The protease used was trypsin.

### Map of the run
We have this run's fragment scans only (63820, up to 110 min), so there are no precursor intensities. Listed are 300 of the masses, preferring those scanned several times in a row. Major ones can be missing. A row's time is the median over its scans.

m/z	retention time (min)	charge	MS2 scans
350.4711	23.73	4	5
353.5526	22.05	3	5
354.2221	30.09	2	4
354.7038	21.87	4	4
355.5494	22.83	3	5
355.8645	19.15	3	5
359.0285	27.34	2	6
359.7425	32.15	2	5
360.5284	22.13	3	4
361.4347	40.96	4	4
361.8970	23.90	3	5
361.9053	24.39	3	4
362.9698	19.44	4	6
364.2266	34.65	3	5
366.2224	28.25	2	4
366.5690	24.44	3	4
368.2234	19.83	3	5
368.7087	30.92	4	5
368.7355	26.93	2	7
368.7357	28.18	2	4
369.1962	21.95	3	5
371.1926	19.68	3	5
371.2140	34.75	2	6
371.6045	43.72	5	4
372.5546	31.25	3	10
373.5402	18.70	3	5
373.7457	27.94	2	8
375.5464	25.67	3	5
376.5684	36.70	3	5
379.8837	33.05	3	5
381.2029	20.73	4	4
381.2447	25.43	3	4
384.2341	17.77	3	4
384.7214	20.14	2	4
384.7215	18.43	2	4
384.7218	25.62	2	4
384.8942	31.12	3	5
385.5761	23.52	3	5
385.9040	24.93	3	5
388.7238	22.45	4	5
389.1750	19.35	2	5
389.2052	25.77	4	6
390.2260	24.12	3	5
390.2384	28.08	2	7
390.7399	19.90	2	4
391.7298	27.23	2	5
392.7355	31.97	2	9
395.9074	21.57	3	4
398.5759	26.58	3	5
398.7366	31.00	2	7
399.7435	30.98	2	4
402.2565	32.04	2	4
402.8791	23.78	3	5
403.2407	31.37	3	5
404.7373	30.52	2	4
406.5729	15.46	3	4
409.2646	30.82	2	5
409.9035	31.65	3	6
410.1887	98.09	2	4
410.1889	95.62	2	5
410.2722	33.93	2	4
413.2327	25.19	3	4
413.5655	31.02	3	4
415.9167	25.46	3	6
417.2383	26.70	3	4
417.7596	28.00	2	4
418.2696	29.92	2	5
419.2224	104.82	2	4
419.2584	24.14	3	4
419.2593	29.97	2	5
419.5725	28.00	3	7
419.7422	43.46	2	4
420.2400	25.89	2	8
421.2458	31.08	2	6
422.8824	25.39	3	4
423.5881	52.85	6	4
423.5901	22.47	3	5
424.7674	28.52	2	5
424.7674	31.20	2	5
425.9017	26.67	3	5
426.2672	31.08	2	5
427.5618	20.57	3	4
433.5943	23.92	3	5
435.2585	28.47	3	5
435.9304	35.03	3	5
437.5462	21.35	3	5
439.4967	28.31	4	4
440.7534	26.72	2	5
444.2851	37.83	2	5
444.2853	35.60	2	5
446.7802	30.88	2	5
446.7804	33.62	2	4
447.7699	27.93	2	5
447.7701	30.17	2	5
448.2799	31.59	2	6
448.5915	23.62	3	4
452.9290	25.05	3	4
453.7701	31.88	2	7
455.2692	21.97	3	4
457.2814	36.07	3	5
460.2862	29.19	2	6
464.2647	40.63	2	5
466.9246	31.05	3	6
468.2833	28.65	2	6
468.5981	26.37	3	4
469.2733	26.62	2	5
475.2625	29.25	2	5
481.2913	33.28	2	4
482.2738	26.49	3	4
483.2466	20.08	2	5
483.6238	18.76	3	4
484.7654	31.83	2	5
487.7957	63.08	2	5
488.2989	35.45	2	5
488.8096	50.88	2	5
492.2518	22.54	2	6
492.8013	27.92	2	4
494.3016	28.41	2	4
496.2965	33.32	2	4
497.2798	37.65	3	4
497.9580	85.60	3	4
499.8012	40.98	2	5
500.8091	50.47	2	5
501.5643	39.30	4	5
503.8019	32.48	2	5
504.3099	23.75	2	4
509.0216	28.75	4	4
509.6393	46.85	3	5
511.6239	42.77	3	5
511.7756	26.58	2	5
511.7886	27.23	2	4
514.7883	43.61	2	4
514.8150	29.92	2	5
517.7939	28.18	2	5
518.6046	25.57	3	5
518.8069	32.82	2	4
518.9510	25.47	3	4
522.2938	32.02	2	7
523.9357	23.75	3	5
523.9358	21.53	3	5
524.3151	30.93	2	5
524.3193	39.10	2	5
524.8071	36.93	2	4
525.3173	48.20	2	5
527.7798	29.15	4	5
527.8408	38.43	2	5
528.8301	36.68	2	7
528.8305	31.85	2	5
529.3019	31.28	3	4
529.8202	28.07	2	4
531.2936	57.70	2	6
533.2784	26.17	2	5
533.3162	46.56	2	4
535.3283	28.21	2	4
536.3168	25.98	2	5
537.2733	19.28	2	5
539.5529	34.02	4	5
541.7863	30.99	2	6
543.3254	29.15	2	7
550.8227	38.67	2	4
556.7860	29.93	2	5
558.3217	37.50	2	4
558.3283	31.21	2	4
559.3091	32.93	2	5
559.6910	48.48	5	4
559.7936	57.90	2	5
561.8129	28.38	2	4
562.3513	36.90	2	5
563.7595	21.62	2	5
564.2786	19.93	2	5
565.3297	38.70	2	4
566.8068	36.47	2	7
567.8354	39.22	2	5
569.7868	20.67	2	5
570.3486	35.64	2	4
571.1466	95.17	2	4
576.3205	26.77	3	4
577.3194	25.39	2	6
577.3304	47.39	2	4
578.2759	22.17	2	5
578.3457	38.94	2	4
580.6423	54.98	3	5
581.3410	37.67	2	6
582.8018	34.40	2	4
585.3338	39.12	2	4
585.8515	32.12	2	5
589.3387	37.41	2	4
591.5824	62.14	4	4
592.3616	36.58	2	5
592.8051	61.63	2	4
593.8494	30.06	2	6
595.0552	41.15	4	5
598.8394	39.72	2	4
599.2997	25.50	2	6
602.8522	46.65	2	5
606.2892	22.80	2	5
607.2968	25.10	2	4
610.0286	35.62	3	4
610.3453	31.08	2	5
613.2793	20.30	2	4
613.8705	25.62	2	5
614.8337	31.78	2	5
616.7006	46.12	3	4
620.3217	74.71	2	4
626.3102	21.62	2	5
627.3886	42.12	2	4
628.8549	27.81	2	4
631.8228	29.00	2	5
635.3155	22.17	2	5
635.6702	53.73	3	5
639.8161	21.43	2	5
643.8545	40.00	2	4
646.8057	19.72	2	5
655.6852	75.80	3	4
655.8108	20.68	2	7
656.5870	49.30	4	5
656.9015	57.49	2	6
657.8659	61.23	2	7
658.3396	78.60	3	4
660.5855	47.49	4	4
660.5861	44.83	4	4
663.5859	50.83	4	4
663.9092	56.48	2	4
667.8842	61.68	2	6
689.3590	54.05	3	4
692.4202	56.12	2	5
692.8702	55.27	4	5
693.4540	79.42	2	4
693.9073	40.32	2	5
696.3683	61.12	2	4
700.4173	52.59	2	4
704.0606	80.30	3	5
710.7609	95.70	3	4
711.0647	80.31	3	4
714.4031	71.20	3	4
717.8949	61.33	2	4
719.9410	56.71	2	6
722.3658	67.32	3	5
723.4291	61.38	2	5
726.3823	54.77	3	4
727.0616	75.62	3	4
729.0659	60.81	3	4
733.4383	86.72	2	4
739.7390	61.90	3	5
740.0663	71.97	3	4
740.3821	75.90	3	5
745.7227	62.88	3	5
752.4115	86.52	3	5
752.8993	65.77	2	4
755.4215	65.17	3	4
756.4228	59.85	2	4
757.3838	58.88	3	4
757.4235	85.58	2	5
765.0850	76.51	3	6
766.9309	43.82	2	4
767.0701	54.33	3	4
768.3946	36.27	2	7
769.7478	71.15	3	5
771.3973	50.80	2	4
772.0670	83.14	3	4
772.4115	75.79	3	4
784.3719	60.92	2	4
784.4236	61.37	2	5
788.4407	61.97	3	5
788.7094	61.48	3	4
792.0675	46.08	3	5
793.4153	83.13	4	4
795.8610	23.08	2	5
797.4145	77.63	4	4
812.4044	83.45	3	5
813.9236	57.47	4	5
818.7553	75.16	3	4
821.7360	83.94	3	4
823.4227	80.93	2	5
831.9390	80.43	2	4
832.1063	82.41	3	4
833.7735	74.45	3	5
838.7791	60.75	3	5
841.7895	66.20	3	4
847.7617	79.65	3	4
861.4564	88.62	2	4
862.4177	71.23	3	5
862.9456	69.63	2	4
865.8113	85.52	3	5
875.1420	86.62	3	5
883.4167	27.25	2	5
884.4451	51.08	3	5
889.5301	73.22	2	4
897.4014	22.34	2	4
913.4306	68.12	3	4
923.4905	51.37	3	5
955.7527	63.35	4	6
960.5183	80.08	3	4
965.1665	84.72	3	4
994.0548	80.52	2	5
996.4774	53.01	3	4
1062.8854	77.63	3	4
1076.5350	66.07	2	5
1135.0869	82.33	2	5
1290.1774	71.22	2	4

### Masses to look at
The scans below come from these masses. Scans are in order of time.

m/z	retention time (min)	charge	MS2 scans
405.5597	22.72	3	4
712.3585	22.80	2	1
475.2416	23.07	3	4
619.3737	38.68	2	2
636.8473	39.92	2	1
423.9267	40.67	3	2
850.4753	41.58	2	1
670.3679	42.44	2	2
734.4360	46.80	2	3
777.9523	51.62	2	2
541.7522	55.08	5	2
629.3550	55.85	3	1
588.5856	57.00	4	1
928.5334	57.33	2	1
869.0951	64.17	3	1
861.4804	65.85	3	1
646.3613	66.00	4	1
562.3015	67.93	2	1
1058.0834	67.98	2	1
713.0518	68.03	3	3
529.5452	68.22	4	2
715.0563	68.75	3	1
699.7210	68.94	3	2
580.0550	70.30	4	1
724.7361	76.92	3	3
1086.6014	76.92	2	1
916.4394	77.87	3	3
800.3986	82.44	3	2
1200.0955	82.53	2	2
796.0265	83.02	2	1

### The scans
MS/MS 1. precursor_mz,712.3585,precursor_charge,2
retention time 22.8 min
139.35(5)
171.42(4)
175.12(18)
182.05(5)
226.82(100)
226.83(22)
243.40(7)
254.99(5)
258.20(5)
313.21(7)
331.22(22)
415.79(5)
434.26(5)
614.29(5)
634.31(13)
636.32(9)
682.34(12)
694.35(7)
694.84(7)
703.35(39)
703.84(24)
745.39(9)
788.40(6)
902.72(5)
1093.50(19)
Likeliest peptide: [TMTpro]-ESDNVEDRR [0.95]
Ions assigned:
175.12: y1
331.22: y2
788.40: y6
434.26: b1
636.32: b3
1093.50: b7
313.21: y2-H2O
703.35: precursor-H2O++
703.84: precursor-NH3++

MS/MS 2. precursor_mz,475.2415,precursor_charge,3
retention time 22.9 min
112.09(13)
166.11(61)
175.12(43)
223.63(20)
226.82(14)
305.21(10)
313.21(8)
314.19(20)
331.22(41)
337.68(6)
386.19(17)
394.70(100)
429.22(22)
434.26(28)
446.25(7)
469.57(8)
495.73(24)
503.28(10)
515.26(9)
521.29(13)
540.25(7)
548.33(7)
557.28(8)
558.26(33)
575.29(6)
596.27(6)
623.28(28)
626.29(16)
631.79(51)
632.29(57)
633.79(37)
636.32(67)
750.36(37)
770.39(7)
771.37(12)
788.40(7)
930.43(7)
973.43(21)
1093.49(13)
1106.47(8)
Same neutral mass as scan 1, in a different charge state and at about the same time. Recurring here: that scan's b1, b3, b7, y1, y2 and y6.
Likeliest peptide: [TMTpro]-ESDNVEDRR [0.99]
Ions assigned:
175.12: y1
331.22: y2
166.11: y2++
446.25: y3
223.63: y3++
575.29: y4
337.68: y5++
788.40: y6
394.70: y6++
495.73: y8++
434.26: b1
521.29: b2
636.32: b3
750.36: b4
1093.49: b7
313.21: y2-H2O
314.19: y2-NH3
429.22: y3-NH3
557.28: y4-H2O
558.26: y4-NH3
770.39: y6-H2O
771.37: y6-NH3
386.19: y6-NH3++
973.43: y8-NH3
503.28: b2-H2O
469.57: precursor-NH3+++
112.09: immonium R-NH3
305.21: cleaved tag

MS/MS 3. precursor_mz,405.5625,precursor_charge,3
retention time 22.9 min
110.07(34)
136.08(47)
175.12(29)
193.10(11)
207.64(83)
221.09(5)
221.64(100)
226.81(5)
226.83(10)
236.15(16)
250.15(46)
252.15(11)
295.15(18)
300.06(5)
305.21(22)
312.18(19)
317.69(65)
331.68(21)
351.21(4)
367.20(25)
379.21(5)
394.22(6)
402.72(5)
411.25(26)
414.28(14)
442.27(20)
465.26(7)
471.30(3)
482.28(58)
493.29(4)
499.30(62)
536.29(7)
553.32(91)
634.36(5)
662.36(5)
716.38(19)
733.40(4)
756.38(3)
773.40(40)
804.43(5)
Likeliest peptide: [TMTpro]-HGYAAVHR [0.99]
Ions assigned:
175.12: y1
312.18: y2
411.25: y3
482.28: y4
553.32: y5
716.38: y6
773.40: y7
442.27: b1
221.64: b1++
499.30: b2
250.15: b2++
662.36: b3
331.68: b3++
733.40: b4
367.20: b4++
804.43: b5
402.72: b5++
295.15: y2-NH3
394.22: y3-NH3
465.26: y4-NH3
536.29: y5-NH3
756.38: y7-NH3
414.28: a1
471.30: a2
634.36: a3
193.10: internal GY-CO
221.09: internal GY
379.21: internal AAVH
110.07: immonium H
136.08: immonium Y
305.21: cleaved tag

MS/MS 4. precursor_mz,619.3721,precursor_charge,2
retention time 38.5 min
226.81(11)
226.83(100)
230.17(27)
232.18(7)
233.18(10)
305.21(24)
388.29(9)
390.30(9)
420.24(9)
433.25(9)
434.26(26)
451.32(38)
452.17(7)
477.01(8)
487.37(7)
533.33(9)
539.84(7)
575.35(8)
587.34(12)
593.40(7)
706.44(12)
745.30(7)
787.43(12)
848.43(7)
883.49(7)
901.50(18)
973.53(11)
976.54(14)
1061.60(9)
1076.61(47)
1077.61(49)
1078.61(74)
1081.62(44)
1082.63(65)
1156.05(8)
Likeliest peptide: unassigned

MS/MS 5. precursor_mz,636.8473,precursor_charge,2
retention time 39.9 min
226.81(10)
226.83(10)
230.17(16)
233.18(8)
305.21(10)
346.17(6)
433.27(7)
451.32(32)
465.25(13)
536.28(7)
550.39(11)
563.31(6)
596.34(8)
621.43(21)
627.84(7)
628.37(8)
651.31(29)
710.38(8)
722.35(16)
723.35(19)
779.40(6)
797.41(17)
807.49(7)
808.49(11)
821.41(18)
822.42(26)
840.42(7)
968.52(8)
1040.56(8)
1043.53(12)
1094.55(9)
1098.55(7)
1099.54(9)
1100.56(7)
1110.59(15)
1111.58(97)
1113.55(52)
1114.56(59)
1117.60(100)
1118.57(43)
Likeliest peptide: [TMTpro]-GAYNSITSR [0.90]
Ions assigned:
563.31: y5
840.42: y7
433.27: b2
596.34: b3
710.38: b4
797.41: b5
346.17: y3-NH3
822.42: y7-H2O
779.40: b5-H2O
627.84: precursor-H2O++
305.21: cleaved tag

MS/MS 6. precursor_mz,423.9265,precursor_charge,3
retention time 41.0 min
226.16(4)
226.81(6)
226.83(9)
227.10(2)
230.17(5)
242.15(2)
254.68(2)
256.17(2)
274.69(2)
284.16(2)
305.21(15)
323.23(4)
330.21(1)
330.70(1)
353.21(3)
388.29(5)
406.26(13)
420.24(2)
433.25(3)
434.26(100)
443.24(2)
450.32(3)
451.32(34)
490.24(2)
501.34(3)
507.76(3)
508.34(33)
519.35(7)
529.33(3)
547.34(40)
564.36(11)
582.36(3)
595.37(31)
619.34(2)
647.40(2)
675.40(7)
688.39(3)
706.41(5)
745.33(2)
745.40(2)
Likeliest peptide: no reliable match

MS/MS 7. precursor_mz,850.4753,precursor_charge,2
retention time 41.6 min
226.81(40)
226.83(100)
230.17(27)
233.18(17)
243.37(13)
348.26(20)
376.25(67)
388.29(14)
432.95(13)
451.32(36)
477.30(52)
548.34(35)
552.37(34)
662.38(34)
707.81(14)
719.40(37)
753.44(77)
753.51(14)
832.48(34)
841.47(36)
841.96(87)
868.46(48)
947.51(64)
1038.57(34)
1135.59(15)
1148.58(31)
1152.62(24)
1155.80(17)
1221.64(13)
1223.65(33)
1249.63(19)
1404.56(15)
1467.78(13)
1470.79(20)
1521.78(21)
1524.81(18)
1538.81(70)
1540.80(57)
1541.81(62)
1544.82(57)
Likeliest peptide: [TMTpro]-ATANGIDSNTK[TMTpro] [0.99]
Ions assigned:
451.32: y1
552.37: y2
753.44: y4
868.46: y5
1038.57: y7
1152.62: y8
1223.65: y9
376.25: b1
477.30: b2
548.34: b3
662.38: b4
719.40: b5
832.48: b6
947.51: b7
1148.58: b9
1249.63: b10
1135.59: y8-NH3
348.26: a1
1221.64: a10
841.47: precursor-H2O++
841.96: precursor-NH3++

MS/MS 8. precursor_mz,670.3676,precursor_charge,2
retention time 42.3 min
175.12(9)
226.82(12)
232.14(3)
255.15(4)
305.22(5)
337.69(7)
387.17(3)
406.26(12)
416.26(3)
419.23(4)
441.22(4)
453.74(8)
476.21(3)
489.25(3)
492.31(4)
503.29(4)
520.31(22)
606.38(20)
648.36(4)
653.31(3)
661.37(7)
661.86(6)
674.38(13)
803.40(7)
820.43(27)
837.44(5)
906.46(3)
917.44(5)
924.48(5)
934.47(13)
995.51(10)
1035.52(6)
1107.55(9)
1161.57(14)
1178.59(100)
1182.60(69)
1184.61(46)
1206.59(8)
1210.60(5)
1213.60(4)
Likeliest peptide: [TMTpro]-TNPGYSAIGR [0.99]
Ions assigned:
175.12: y1
232.14: y2
416.26: y4
503.29: y5
820.43: y8
934.47: y9
406.26: b1
520.31: b2
674.38: b4
837.44: b5
924.48: b6
995.51: b7
803.40: y8-NH3
917.44: y9-NH3
906.46: b6-H2O
492.31: a2
661.37: precursor-H2O++
661.86: precursor-NH3++
476.21: internal PGYSA
305.22: cleaved tag

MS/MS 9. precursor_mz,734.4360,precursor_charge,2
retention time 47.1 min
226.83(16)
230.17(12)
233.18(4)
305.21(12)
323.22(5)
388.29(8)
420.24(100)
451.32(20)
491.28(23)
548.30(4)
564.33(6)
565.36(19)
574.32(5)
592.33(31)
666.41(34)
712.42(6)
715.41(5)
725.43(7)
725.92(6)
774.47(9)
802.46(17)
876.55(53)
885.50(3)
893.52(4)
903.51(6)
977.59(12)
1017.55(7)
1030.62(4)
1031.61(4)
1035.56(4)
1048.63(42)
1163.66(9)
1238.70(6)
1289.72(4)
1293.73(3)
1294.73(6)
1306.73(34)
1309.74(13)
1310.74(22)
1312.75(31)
Likeliest peptide: [TMTpro]-N[Deamidated]ATPITNK[TMTpro] [0.99]
Ions assigned:
451.32: y1
565.36: y2
666.41: y3
876.55: y5
977.59: y6
1048.63: y7
420.24: b1
491.28: b2
592.33: b3
802.46: b5
903.51: b6
1017.55: b7
1030.62: y7-H2O
1031.61: y7-NH3
574.32: b3-H2O
885.50: b6-H2O
564.33: a3
774.47: a5
725.43: precursor-H2O++
725.92: precursor-NH3++
305.21: cleaved tag

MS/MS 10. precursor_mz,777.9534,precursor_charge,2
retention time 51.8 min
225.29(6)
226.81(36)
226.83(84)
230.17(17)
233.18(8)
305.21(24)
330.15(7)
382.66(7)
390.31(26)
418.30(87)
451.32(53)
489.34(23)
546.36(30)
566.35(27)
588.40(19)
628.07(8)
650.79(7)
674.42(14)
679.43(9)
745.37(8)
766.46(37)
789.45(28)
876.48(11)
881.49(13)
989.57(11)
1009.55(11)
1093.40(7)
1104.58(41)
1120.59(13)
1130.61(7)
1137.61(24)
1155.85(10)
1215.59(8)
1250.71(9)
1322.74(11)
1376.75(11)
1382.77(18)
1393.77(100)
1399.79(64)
Likeliest peptide: [TMTpro]-IQQDSLDK[TMTpro] [0.99]
Ions assigned:
451.32: y1
566.35: y2
679.43: y3
766.46: y4
881.49: y5
1009.55: y6
1137.61: y7
418.30: b1
546.36: b2
674.42: b3
789.45: b4
876.48: b5
989.57: b6
1104.58: b7
1120.59: y7-NH3
390.31: a1
305.21: cleaved tag

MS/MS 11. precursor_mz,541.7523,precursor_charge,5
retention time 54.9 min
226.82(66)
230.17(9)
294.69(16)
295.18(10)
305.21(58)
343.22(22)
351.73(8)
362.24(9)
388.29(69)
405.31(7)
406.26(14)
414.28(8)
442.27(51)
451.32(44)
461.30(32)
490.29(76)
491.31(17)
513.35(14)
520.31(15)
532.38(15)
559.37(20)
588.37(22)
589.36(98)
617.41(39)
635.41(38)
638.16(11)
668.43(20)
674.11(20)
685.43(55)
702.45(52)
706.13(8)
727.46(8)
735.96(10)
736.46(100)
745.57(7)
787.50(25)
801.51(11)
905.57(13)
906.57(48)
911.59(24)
Likeliest peptide: [TMTpro]-GQVLVK[TMTpro]PGTVK[TMTpro]PHK[TMTpro] [0.99]
Ions assigned:
451.32: y1
588.37: y2
294.69: y2++
685.43: y3
343.22: y3++
559.37: y4++
736.46: y8++
491.31: y8+++
635.41: y9+++
668.43: y10+++
706.13: y11+++
362.24: b1
490.29: b2
589.36: b3
702.45: b4
801.51: b5
617.41: b6++
674.11: b11+++
727.46: y8-H2O++
735.96: b9-H2O++
532.38: internal VK[TMTpro]
787.50: internal PGTVK[TMTpro]
305.21: cleaved tag

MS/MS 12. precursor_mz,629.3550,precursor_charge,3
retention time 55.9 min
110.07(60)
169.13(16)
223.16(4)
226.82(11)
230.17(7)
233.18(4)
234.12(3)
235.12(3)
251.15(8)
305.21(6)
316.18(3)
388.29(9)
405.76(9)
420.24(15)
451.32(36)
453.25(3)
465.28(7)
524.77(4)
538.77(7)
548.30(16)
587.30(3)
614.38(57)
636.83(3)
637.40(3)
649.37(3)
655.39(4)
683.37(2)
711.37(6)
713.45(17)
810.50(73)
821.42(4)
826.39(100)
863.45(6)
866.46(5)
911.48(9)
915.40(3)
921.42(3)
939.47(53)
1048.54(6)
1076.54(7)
Likeliest peptide: [TMTpro]-DQYDLHPVYK[TMTpro] [0.90]
Ions assigned:
451.32: y1
614.38: y2
713.45: y3
810.50: y4
405.76: y4++
420.24: b1
548.30: b2
711.37: b3
826.39: b4
939.47: b5
1076.54: b6
538.77: b6++
587.30: b7++
636.83: b8++
683.37: a3
911.48: a5
1048.54: a6
223.16: internal LH-CO
235.12: internal HP
251.15: internal LH
110.07: immonium H
305.21: cleaved tag

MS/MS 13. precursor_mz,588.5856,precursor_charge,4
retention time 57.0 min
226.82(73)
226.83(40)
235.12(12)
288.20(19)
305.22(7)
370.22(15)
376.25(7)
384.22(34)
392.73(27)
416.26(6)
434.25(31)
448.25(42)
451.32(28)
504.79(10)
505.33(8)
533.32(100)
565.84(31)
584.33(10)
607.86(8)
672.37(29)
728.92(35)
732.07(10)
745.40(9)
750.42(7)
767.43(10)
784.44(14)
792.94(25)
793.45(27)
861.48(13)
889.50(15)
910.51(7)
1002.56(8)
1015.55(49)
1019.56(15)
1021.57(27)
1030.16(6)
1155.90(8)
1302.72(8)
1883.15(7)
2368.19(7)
Likeliest peptide: [TMTpro]-EVPHQIETYETLRK[TMTpro] [0.99]
Ions assigned:
451.32: y1
607.86: y7++
672.37: y8++
728.92: y9++
792.94: y10++
861.48: y11++
434.25: b1
533.32: b2
767.43: b4
384.22: b4++
448.25: b5++
504.79: b6++
784.44: y10-NH3++
505.33: a2
584.33: precursor-NH3++++
235.12: internal PH
305.22: cleaved tag
793.45: y10++ M+1

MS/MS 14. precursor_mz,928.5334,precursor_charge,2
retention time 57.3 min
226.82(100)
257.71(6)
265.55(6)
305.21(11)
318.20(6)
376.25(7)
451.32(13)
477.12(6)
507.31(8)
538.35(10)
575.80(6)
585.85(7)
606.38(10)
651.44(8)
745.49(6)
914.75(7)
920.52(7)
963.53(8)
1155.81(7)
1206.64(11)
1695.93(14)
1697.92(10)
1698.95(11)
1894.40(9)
Likeliest peptide: [TMTpro]-TTVEEVNQLSK[TMTpro] [0.99]
Ions assigned:
451.32: y1
538.35: y2
651.44: y3
507.31: b2
606.38: b3
963.53: b6
305.21: cleaved tag

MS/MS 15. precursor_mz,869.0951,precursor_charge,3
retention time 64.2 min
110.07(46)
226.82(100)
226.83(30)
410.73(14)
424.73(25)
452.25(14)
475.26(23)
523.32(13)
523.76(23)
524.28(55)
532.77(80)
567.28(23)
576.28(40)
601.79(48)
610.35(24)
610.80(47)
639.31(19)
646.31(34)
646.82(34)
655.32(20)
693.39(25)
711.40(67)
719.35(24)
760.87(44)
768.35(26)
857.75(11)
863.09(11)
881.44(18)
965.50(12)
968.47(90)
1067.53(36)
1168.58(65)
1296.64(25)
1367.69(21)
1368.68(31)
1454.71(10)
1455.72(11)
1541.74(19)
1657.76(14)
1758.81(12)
Likeliest peptide: [TMTpro]-FASTHTDSSAQTVSLEDYVSR [0.99]
Ions assigned:
524.28: y4
639.31: y5
768.35: y6
881.44: y7
968.47: y8
1067.53: y9
1168.58: y10
1296.64: y11
1367.69: y12
1454.71: y13
1541.74: y14
523.32: b2
610.35: b3
711.40: b4
424.73: b5++
475.26: b6++
532.77: b7++
576.28: b8++
655.32: b10++
719.35: b11++
693.39: b4-H2O
523.76: b7-H2O++
567.28: b8-H2O++
610.80: b9-H2O++
646.31: b10-H2O++
760.87: b12-H2O++
863.09: precursor-H2O+++
110.07: immonium H
646.82: b10-H2O++ M+1
1368.68: y12 M+1
1455.72: y13 M+1

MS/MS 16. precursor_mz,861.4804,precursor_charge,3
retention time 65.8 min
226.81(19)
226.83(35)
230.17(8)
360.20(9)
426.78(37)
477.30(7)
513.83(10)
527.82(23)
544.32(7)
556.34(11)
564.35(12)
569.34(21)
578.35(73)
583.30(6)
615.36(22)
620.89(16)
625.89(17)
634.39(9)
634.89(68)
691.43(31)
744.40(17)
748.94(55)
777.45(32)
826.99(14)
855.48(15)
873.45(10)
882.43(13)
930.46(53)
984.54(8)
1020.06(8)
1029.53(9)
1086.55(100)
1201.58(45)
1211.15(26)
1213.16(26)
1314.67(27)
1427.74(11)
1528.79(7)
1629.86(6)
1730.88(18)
Likeliest peptide: [TMTpro]-K[TMTpro]DTTTIIDGVGEEAAIQGR [0.99]
Ions assigned:
360.20: y3
544.32: y5
615.36: y6
744.40: y7
873.45: y8
930.46: y9
1029.53: y10
1086.55: y11
1201.58: y12
1314.67: y13
1427.74: y14
1528.79: y15
1730.88: y17
426.78: b2++
477.30: b3++
527.82: b4++
578.35: b5++
634.89: b6++
691.43: b7++
748.94: b8++
777.45: b9++
826.99: b10++
984.54: b13++
1020.06: b14++
569.34: b5-H2O++
625.89: b6-H2O++
855.48: precursor-H2O+++

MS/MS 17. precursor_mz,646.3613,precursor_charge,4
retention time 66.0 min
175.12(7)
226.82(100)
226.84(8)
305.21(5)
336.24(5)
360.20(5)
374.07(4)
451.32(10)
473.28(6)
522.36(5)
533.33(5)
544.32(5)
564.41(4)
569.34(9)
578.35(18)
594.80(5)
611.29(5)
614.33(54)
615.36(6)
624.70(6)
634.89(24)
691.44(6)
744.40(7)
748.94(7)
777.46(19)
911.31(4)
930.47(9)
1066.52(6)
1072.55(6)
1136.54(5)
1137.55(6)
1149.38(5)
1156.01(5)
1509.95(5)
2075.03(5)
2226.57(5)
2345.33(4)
Same neutral mass as scan 16, in a different charge state and at about the same time. Shared peaks include scan 16's b7++, b8++, b9++, y3, y5, y6, y7 and y9.
Likeliest peptide: [TMTpro]-K[TMTpro]DTTTIIDGVGEEAAIQGR [0.99]
Ions assigned:
175.12: y1
360.20: y3
473.28: y4
544.32: y5
615.36: y6
744.40: y7
930.47: y9
578.35: b5++
634.89: b6++
691.44: b7++
748.94: b8++
777.46: b9++
569.34: b5-H2O++
305.21: cleaved tag

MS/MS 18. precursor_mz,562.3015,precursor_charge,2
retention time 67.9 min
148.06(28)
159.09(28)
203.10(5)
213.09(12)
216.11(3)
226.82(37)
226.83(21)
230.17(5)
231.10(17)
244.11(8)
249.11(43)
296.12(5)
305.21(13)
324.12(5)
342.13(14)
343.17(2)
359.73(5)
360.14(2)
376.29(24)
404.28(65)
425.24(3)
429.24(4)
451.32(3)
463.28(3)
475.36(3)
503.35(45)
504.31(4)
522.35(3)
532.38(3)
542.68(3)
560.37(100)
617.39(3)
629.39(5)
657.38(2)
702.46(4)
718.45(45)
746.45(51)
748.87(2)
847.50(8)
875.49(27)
Likeliest peptide: [TMTpro]-VVGWETE [0.90]
Ions assigned:
148.06: y1
249.11: y2
404.28: b1
503.35: b2
560.37: b3
746.45: b4
875.49: b5
231.10: y2-H2O
360.14: y3-H2O
376.29: a1
475.36: a2
532.38: a3
718.45: a4
847.50: a5
216.11: internal GW-CO
244.11: internal GW
159.09: immonium W
305.21: cleaved tag

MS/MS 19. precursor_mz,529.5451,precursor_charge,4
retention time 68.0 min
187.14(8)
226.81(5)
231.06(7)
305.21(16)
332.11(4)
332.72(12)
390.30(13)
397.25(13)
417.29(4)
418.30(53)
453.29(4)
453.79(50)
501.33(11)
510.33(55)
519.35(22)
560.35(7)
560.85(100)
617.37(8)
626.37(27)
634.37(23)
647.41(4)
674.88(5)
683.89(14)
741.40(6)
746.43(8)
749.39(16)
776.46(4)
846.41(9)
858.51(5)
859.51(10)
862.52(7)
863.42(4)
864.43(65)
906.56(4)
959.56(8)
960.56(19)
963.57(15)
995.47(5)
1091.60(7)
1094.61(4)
Likeliest peptide: [TMTpro]-LTDDDMTIIEGK[TMTpro]R [0.99]
Ions assigned:
332.72: y3++
397.25: y4++
906.56: y5
453.79: y5++
510.33: y6++
560.85: y7++
626.37: y8++
683.89: y9++
741.40: y10++
418.30: b1
519.35: b2
634.37: b3
749.39: b4
864.43: b5
995.47: b6
647.41: y3-NH3
776.46: y4-NH3
617.37: y8-H2O++
674.88: y9-H2O++
501.33: b2-H2O
846.41: b5-H2O
390.30: a1
231.06: internal DD
332.11: internal TDD
305.21: cleaved tag

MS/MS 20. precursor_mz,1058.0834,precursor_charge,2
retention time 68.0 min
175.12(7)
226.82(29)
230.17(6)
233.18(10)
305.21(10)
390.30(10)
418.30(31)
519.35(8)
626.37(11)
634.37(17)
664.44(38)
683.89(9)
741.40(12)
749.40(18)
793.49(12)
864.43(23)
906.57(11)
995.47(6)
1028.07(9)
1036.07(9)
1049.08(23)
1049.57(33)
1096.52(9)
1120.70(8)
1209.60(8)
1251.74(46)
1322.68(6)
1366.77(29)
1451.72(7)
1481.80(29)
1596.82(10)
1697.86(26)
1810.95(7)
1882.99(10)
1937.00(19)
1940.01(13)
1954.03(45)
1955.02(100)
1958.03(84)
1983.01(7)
The same neutral mass as scan 19, in a different charge state and at about the same time. Recurring here: scan 19's b3, b4, b5, b6, y5, y8++, y9++ and y10++.
Likeliest peptide: [TMTpro]-LTDDDMTIIEGK[TMTpro]R [0.99]
Ions assigned:
175.12: y1
664.44: y3
793.49: y4
906.57: y5
1120.70: y7
1251.74: y8
626.37: y8++
1366.77: y9
683.89: y9++
1481.80: y10
741.40: y10++
1596.82: y11
1697.86: y12
418.30: b1
519.35: b2
634.37: b3
749.40: b4
864.43: b5
995.47: b6
1096.52: b7
1209.60: b8
1322.68: b9
1451.72: b10
390.30: a1
1049.08: precursor-H2O++
1049.57: precursor-NH3++
305.21: cleaved tag

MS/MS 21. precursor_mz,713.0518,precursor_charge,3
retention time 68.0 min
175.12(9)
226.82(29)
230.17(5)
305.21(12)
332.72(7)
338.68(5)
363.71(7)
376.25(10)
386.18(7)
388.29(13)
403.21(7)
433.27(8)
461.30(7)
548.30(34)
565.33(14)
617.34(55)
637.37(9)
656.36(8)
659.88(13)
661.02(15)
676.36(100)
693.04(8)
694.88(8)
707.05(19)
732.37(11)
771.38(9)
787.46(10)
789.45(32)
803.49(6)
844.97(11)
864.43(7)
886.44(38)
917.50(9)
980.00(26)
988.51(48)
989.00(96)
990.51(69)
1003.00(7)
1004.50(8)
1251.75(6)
Likeliest peptide: [TMTpro]-LTDDDMTIIEGK[TMTpro]R with a sodium ion in place of a proton (+21.982 Da) (unlocalised) [0.40]
Ions assigned:
175.12: y1
332.72: y3++
1251.75: y8
656.36: b3
771.38: b4
707.05: precursor-H2O+++
305.21: cleaved tag

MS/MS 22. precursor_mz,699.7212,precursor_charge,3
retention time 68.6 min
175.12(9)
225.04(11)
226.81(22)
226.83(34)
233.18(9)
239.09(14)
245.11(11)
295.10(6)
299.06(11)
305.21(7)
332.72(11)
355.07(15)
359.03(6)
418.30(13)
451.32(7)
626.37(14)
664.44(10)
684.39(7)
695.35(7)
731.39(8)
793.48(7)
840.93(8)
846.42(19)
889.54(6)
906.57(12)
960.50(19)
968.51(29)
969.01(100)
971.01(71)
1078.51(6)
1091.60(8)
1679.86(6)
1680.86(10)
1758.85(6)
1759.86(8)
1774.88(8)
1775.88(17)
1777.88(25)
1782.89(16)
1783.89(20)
Likeliest peptide: [TMTpro]-LTD[Dehydrated]DDMTIIEGK[TMTpro]R [0.30]; alternatively [TMTpro]-LTDD[Dehydrated]DMTIIEGK[TMTpro]R [0.30]; alternatively [TMTpro]-LT[Dehydrated]DDDMTIIEGK[TMTpro]R [0.25]
The doubt is over which residue is modified.
Ions assigned for the leading candidate:
175.12: y1
664.44: y3
332.72: y3++
793.48: y4
906.57: y5
626.37: y8++
1679.86: y12
418.30: b1
731.39: b4
846.42: b5
1078.51: b7
889.54: y5-NH3
305.21: cleaved tag
1680.86: y12 M+1

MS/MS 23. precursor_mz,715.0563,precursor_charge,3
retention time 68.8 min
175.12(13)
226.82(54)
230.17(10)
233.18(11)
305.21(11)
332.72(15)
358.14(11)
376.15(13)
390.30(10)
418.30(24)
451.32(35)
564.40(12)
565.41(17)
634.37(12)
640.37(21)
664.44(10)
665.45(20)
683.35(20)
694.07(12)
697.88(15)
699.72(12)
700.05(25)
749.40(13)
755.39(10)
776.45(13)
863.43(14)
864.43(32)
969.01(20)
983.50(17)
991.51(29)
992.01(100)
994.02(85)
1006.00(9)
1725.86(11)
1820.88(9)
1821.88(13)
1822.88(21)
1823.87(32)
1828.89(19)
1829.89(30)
Against scan 20, this peptide measures about 27.99 Da heavier. The peaks in common include that scan's b1, b3, b4, b5, y1 and y3. Shifted by that mass, divided by the ion's charge: scan 20's y8++ to 640.37, y9++ to 697.88, y10++ to 755.39, y12 to 1725.86.
Likeliest peptide: [TMTpro]-LTDDDMT[Formyl]IIEGK[TMTpro]R [0.80]
Ions assigned:
175.12: y1
664.44: y3
332.72: y3++
640.37: y8++
697.88: y9++
755.39: y10++
1725.86: y12
863.43: y12++
418.30: b1
634.37: b3
749.40: b4
864.43: b5
776.45: y4-NH3
390.30: a1
305.21: cleaved tag

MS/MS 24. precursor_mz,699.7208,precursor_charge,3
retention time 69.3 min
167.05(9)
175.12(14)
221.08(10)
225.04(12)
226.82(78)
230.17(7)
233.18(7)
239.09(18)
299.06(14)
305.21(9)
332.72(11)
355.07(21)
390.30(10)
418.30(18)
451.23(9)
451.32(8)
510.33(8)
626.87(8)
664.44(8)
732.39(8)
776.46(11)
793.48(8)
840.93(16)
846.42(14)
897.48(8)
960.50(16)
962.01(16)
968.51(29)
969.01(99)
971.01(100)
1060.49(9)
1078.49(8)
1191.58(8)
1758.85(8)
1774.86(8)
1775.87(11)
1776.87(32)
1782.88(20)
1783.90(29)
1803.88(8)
Likeliest peptide: [TMTpro]-LTDD[Dehydrated]DMTIIEGK[TMTpro]R [0.40]; alternatively [TMTpro]-LTDDD[Dehydrated]MTIIEGK[TMTpro]R [0.40]
The doubt is over which residue is modified.
Ions assigned for the leading candidate:
175.12: y1
664.44: y3
332.72: y3++
793.48: y4
510.33: y6++
732.39: y10++
418.30: b1
846.42: b5
1078.49: b7
1191.58: b8
776.46: y4-NH3
1060.49: b7-H2O
390.30: a1
305.21: cleaved tag

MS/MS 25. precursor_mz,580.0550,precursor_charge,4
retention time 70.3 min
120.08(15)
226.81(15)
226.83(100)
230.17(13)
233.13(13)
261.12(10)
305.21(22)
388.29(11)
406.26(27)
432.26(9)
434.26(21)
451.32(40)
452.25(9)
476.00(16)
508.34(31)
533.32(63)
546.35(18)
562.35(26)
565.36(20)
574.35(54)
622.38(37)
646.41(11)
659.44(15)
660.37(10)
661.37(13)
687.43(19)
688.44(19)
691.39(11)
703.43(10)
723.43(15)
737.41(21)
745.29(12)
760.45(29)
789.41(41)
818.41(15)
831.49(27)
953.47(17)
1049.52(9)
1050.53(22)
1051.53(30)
Likeliest peptide: [TMTpro]-EVIGGAFSEDGPMTGGGK[TMTpro] [0.99]
Ions assigned:
451.32: y1
508.34: y2
565.36: y3
622.38: y4
723.43: y5
434.26: b1
533.32: b2
646.41: b3
703.43: b4
760.45: b5
831.49: b6
406.26: a1
120.08: immonium F
305.21: cleaved tag
Further peaks fit a co-eluting peptide: [TMTpro]-TPAIPYEDLSVAR (3+, m/z 579.32): y4 432.26, b3 574.35, y6 660.37, b4 687.43, y7 789.41, y9 1049.52

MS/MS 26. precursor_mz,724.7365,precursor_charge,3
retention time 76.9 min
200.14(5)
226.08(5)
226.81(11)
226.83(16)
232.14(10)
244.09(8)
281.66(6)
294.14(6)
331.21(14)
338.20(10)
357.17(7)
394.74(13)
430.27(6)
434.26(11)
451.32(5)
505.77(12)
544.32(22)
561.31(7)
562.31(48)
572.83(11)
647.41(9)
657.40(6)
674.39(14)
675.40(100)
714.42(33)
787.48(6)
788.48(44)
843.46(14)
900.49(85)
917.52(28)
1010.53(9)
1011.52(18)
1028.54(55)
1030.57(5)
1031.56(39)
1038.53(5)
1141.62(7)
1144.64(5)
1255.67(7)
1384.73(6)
Likeliest peptide: [TMTpro]-EQLIENIQGEGINVVGR [0.99]
Ions assigned:
232.14: y2
331.21: y3
430.27: y4
544.32: y5
657.40: y6
714.42: y7
843.46: y8
900.49: y9
1028.54: y10
1141.62: y11
1255.67: y12
434.26: b1
562.31: b2
675.40: b3
788.48: b4
917.52: b5
1031.56: b6
1144.64: b7
1010.53: y10-H2O
1011.52: y10-NH3
505.77: y10-H2O++
647.41: a3
226.08: internal EN-H2O
244.09: internal EN
357.17: internal IEN

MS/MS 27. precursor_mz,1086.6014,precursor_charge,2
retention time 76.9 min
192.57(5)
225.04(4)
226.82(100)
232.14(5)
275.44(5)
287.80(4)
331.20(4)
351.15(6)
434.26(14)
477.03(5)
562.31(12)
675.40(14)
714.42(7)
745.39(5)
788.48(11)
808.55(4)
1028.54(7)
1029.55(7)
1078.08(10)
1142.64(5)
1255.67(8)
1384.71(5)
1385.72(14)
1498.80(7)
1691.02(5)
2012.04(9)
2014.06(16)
The same neutral mass as scan 26, in a different charge state and at about the same time. The peaks in common include scan 26's b2, b3, b4, y2, y3, y7, y10 and y12.
Likeliest peptide: [TMTpro]-EQLIENIQGEGINVVGR [0.99]
Ions assigned:
232.14: y2
331.20: y3
714.42: y7
1028.54: y10
1255.67: y12
1384.71: y13
434.26: b1
562.31: b2
675.40: b3
788.48: b4
1078.08: precursor-NH3++
1029.55: y10 M+1

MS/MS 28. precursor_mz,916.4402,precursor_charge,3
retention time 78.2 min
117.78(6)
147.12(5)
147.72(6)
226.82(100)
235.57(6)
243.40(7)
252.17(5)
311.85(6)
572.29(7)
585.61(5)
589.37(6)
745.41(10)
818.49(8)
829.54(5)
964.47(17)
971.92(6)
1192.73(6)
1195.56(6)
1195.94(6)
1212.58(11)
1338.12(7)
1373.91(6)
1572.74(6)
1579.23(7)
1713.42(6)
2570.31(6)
Likeliest peptide: none found

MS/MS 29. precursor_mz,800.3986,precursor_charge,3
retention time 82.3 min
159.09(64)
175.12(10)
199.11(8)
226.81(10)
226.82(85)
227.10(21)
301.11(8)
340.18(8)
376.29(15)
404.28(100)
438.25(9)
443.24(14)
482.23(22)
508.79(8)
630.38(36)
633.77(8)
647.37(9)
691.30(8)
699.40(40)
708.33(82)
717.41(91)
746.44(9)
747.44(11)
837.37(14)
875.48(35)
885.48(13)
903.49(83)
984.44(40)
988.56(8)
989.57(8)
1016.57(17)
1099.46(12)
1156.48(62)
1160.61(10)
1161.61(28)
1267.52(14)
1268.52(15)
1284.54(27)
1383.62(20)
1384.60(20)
Likeliest peptide: [TMTpro]-VPESWIVQGDFEPESGYR [0.99]
Ions assigned:
175.12: y1
482.23: y4
708.33: y6
837.37: y7
984.44: y8
1099.46: y9
1156.48: y10
1284.54: y11
1383.62: y12
404.28: b1
630.38: b3
717.41: b4
903.49: b5
1016.57: b6
691.30: y6-NH3
1267.52: y11-NH3
633.77: y11-H2O++
699.40: b4-H2O
885.48: b5-H2O
376.29: a1
199.11: internal PE-CO
227.10: internal PE
301.11: internal QGD
159.09: immonium W
1268.52: y11-NH3 M+1

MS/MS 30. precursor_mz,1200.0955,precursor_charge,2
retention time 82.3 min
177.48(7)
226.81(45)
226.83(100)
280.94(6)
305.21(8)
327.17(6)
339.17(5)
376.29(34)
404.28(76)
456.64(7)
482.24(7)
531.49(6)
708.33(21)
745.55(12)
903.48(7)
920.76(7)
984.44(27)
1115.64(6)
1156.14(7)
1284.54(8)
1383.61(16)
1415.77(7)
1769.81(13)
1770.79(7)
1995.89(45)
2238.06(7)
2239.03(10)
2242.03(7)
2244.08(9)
Same neutral mass as scan 29, at another charge and at about the same time. The peaks in common include scan 29's b1, b5, y4, y6, y8, y11 and y12.
Likeliest peptide: [TMTpro]-VPESWIVQGDFEPESGYR [0.90]
Ions assigned:
482.24: y4
708.33: y6
984.44: y8
1284.54: y11
1383.61: y12
1769.81: y15
1995.89: y17
404.28: b1
903.48: b5
1115.64: b7
1415.77: b10
376.29: a1
305.21: cleaved tag

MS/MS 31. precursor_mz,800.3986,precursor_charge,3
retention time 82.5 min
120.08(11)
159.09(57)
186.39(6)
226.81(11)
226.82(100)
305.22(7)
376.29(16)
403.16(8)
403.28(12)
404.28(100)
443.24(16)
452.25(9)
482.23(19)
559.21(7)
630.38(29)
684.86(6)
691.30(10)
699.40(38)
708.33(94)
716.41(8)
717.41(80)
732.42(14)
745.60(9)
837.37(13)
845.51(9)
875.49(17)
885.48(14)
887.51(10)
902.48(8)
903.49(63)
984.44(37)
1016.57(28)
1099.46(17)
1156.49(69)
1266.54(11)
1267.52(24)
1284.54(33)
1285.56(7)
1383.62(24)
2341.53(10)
Same precursor as scan 29 and at about the same time. Shared peaks include scan 29's y4, y6, y7, y8, y9, y10, y11 and y12.
Likeliest peptide: [TMTpro]-VPESWIVQGDFEPESGYR [0.99]
Ions assigned:
482.23: y4
708.33: y6
837.37: y7
984.44: y8
1099.46: y9
1156.49: y10
1284.54: y11
1383.62: y12
404.28: b1
630.38: b3
717.41: b4
903.49: b5
1016.57: b6
691.30: y6-NH3
1266.54: y11-H2O
1267.52: y11-NH3
699.40: b4-H2O
885.48: b5-H2O
376.29: a1
875.49: a5
403.16: internal ESW
120.08: immonium F
159.09: immonium W
305.22: cleaved tag

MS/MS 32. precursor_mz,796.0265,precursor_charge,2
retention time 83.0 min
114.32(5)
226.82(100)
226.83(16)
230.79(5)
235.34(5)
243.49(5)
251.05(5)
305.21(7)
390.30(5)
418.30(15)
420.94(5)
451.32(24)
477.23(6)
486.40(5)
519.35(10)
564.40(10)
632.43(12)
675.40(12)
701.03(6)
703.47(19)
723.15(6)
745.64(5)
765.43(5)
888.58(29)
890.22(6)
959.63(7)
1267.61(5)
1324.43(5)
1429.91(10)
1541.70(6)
Likeliest peptide: [TMTpro]-LTIAPNLLK[TMTpro] [0.99]
Ions assigned:
451.32: y1
564.40: y2
888.58: y5
959.63: y6
418.30: b1
519.35: b2
632.43: b3
703.47: b4
390.30: a1
305.21: cleaved tag

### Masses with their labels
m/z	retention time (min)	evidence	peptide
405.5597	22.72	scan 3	[TMTpro]-HGYAAVHR
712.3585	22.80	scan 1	[TMTpro]-ESDNVEDRR
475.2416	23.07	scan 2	[TMTpro]-ESDNVEDRR
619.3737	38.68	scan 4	no label
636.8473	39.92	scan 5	[TMTpro]-GAYNSITSR
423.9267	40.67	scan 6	no label
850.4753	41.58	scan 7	[TMTpro]-ATANGIDSNTK[TMTpro]
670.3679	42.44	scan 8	[TMTpro]-TNPGYSAIGR
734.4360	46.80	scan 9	[TMTpro]-N[Deamidated]ATPITNK[TMTpro]
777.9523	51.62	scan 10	[TMTpro]-IQQDSLDK[TMTpro]
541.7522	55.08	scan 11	[TMTpro]-GQVLVK[TMTpro]PGTVK[TMTpro]PHK[TMTpro]
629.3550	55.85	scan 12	[TMTpro]-DQYDLHPVYK[TMTpro]
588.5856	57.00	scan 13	[TMTpro]-EVPHQIETYETLRK[TMTpro]
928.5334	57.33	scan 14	[TMTpro]-TTVEEVNQLSK[TMTpro]
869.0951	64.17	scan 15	[TMTpro]-FASTHTDSSAQTVSLEDYVSR
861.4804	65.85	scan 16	[TMTpro]-K[TMTpro]DTTTIIDGVGEEAAIQGR
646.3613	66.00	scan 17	[TMTpro]-K[TMTpro]DTTTIIDGVGEEAAIQGR
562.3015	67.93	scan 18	[TMTpro]-VVGWETE
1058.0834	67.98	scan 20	[TMTpro]-LTDDDMTIIEGK[TMTpro]R
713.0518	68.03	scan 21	[TMTpro]-LTDDDMTIIEGK[TMTpro]R, carrying a sodium ion in place of a proton (+21.982 Da) at an undetermined site (only a guess)
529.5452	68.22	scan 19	[TMTpro]-LTDDDMTIIEGK[TMTpro]R
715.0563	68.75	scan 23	[TMTpro]-LTDDDMT[Formyl]IIEGK[TMTpro]R (uncertain)
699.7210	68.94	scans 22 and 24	[TMTpro]-LTDD[Dehydrated]DMTIIEGK[TMTpro]R (site uncertain)
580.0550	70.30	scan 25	[TMTpro]-EVIGGAFSEDGPMTGGGK[TMTpro]
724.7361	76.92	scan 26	[TMTpro]-EQLIENIQGEGINVVGR
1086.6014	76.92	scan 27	[TMTpro]-EQLIENIQGEGINVVGR
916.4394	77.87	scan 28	no label
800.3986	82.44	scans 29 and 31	[TMTpro]-VPESWIVQGDFEPESGYR
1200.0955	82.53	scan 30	[TMTpro]-VPESWIVQGDFEPESGYR
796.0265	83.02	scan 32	[TMTpro]-LTIAPNLLK[TMTpro]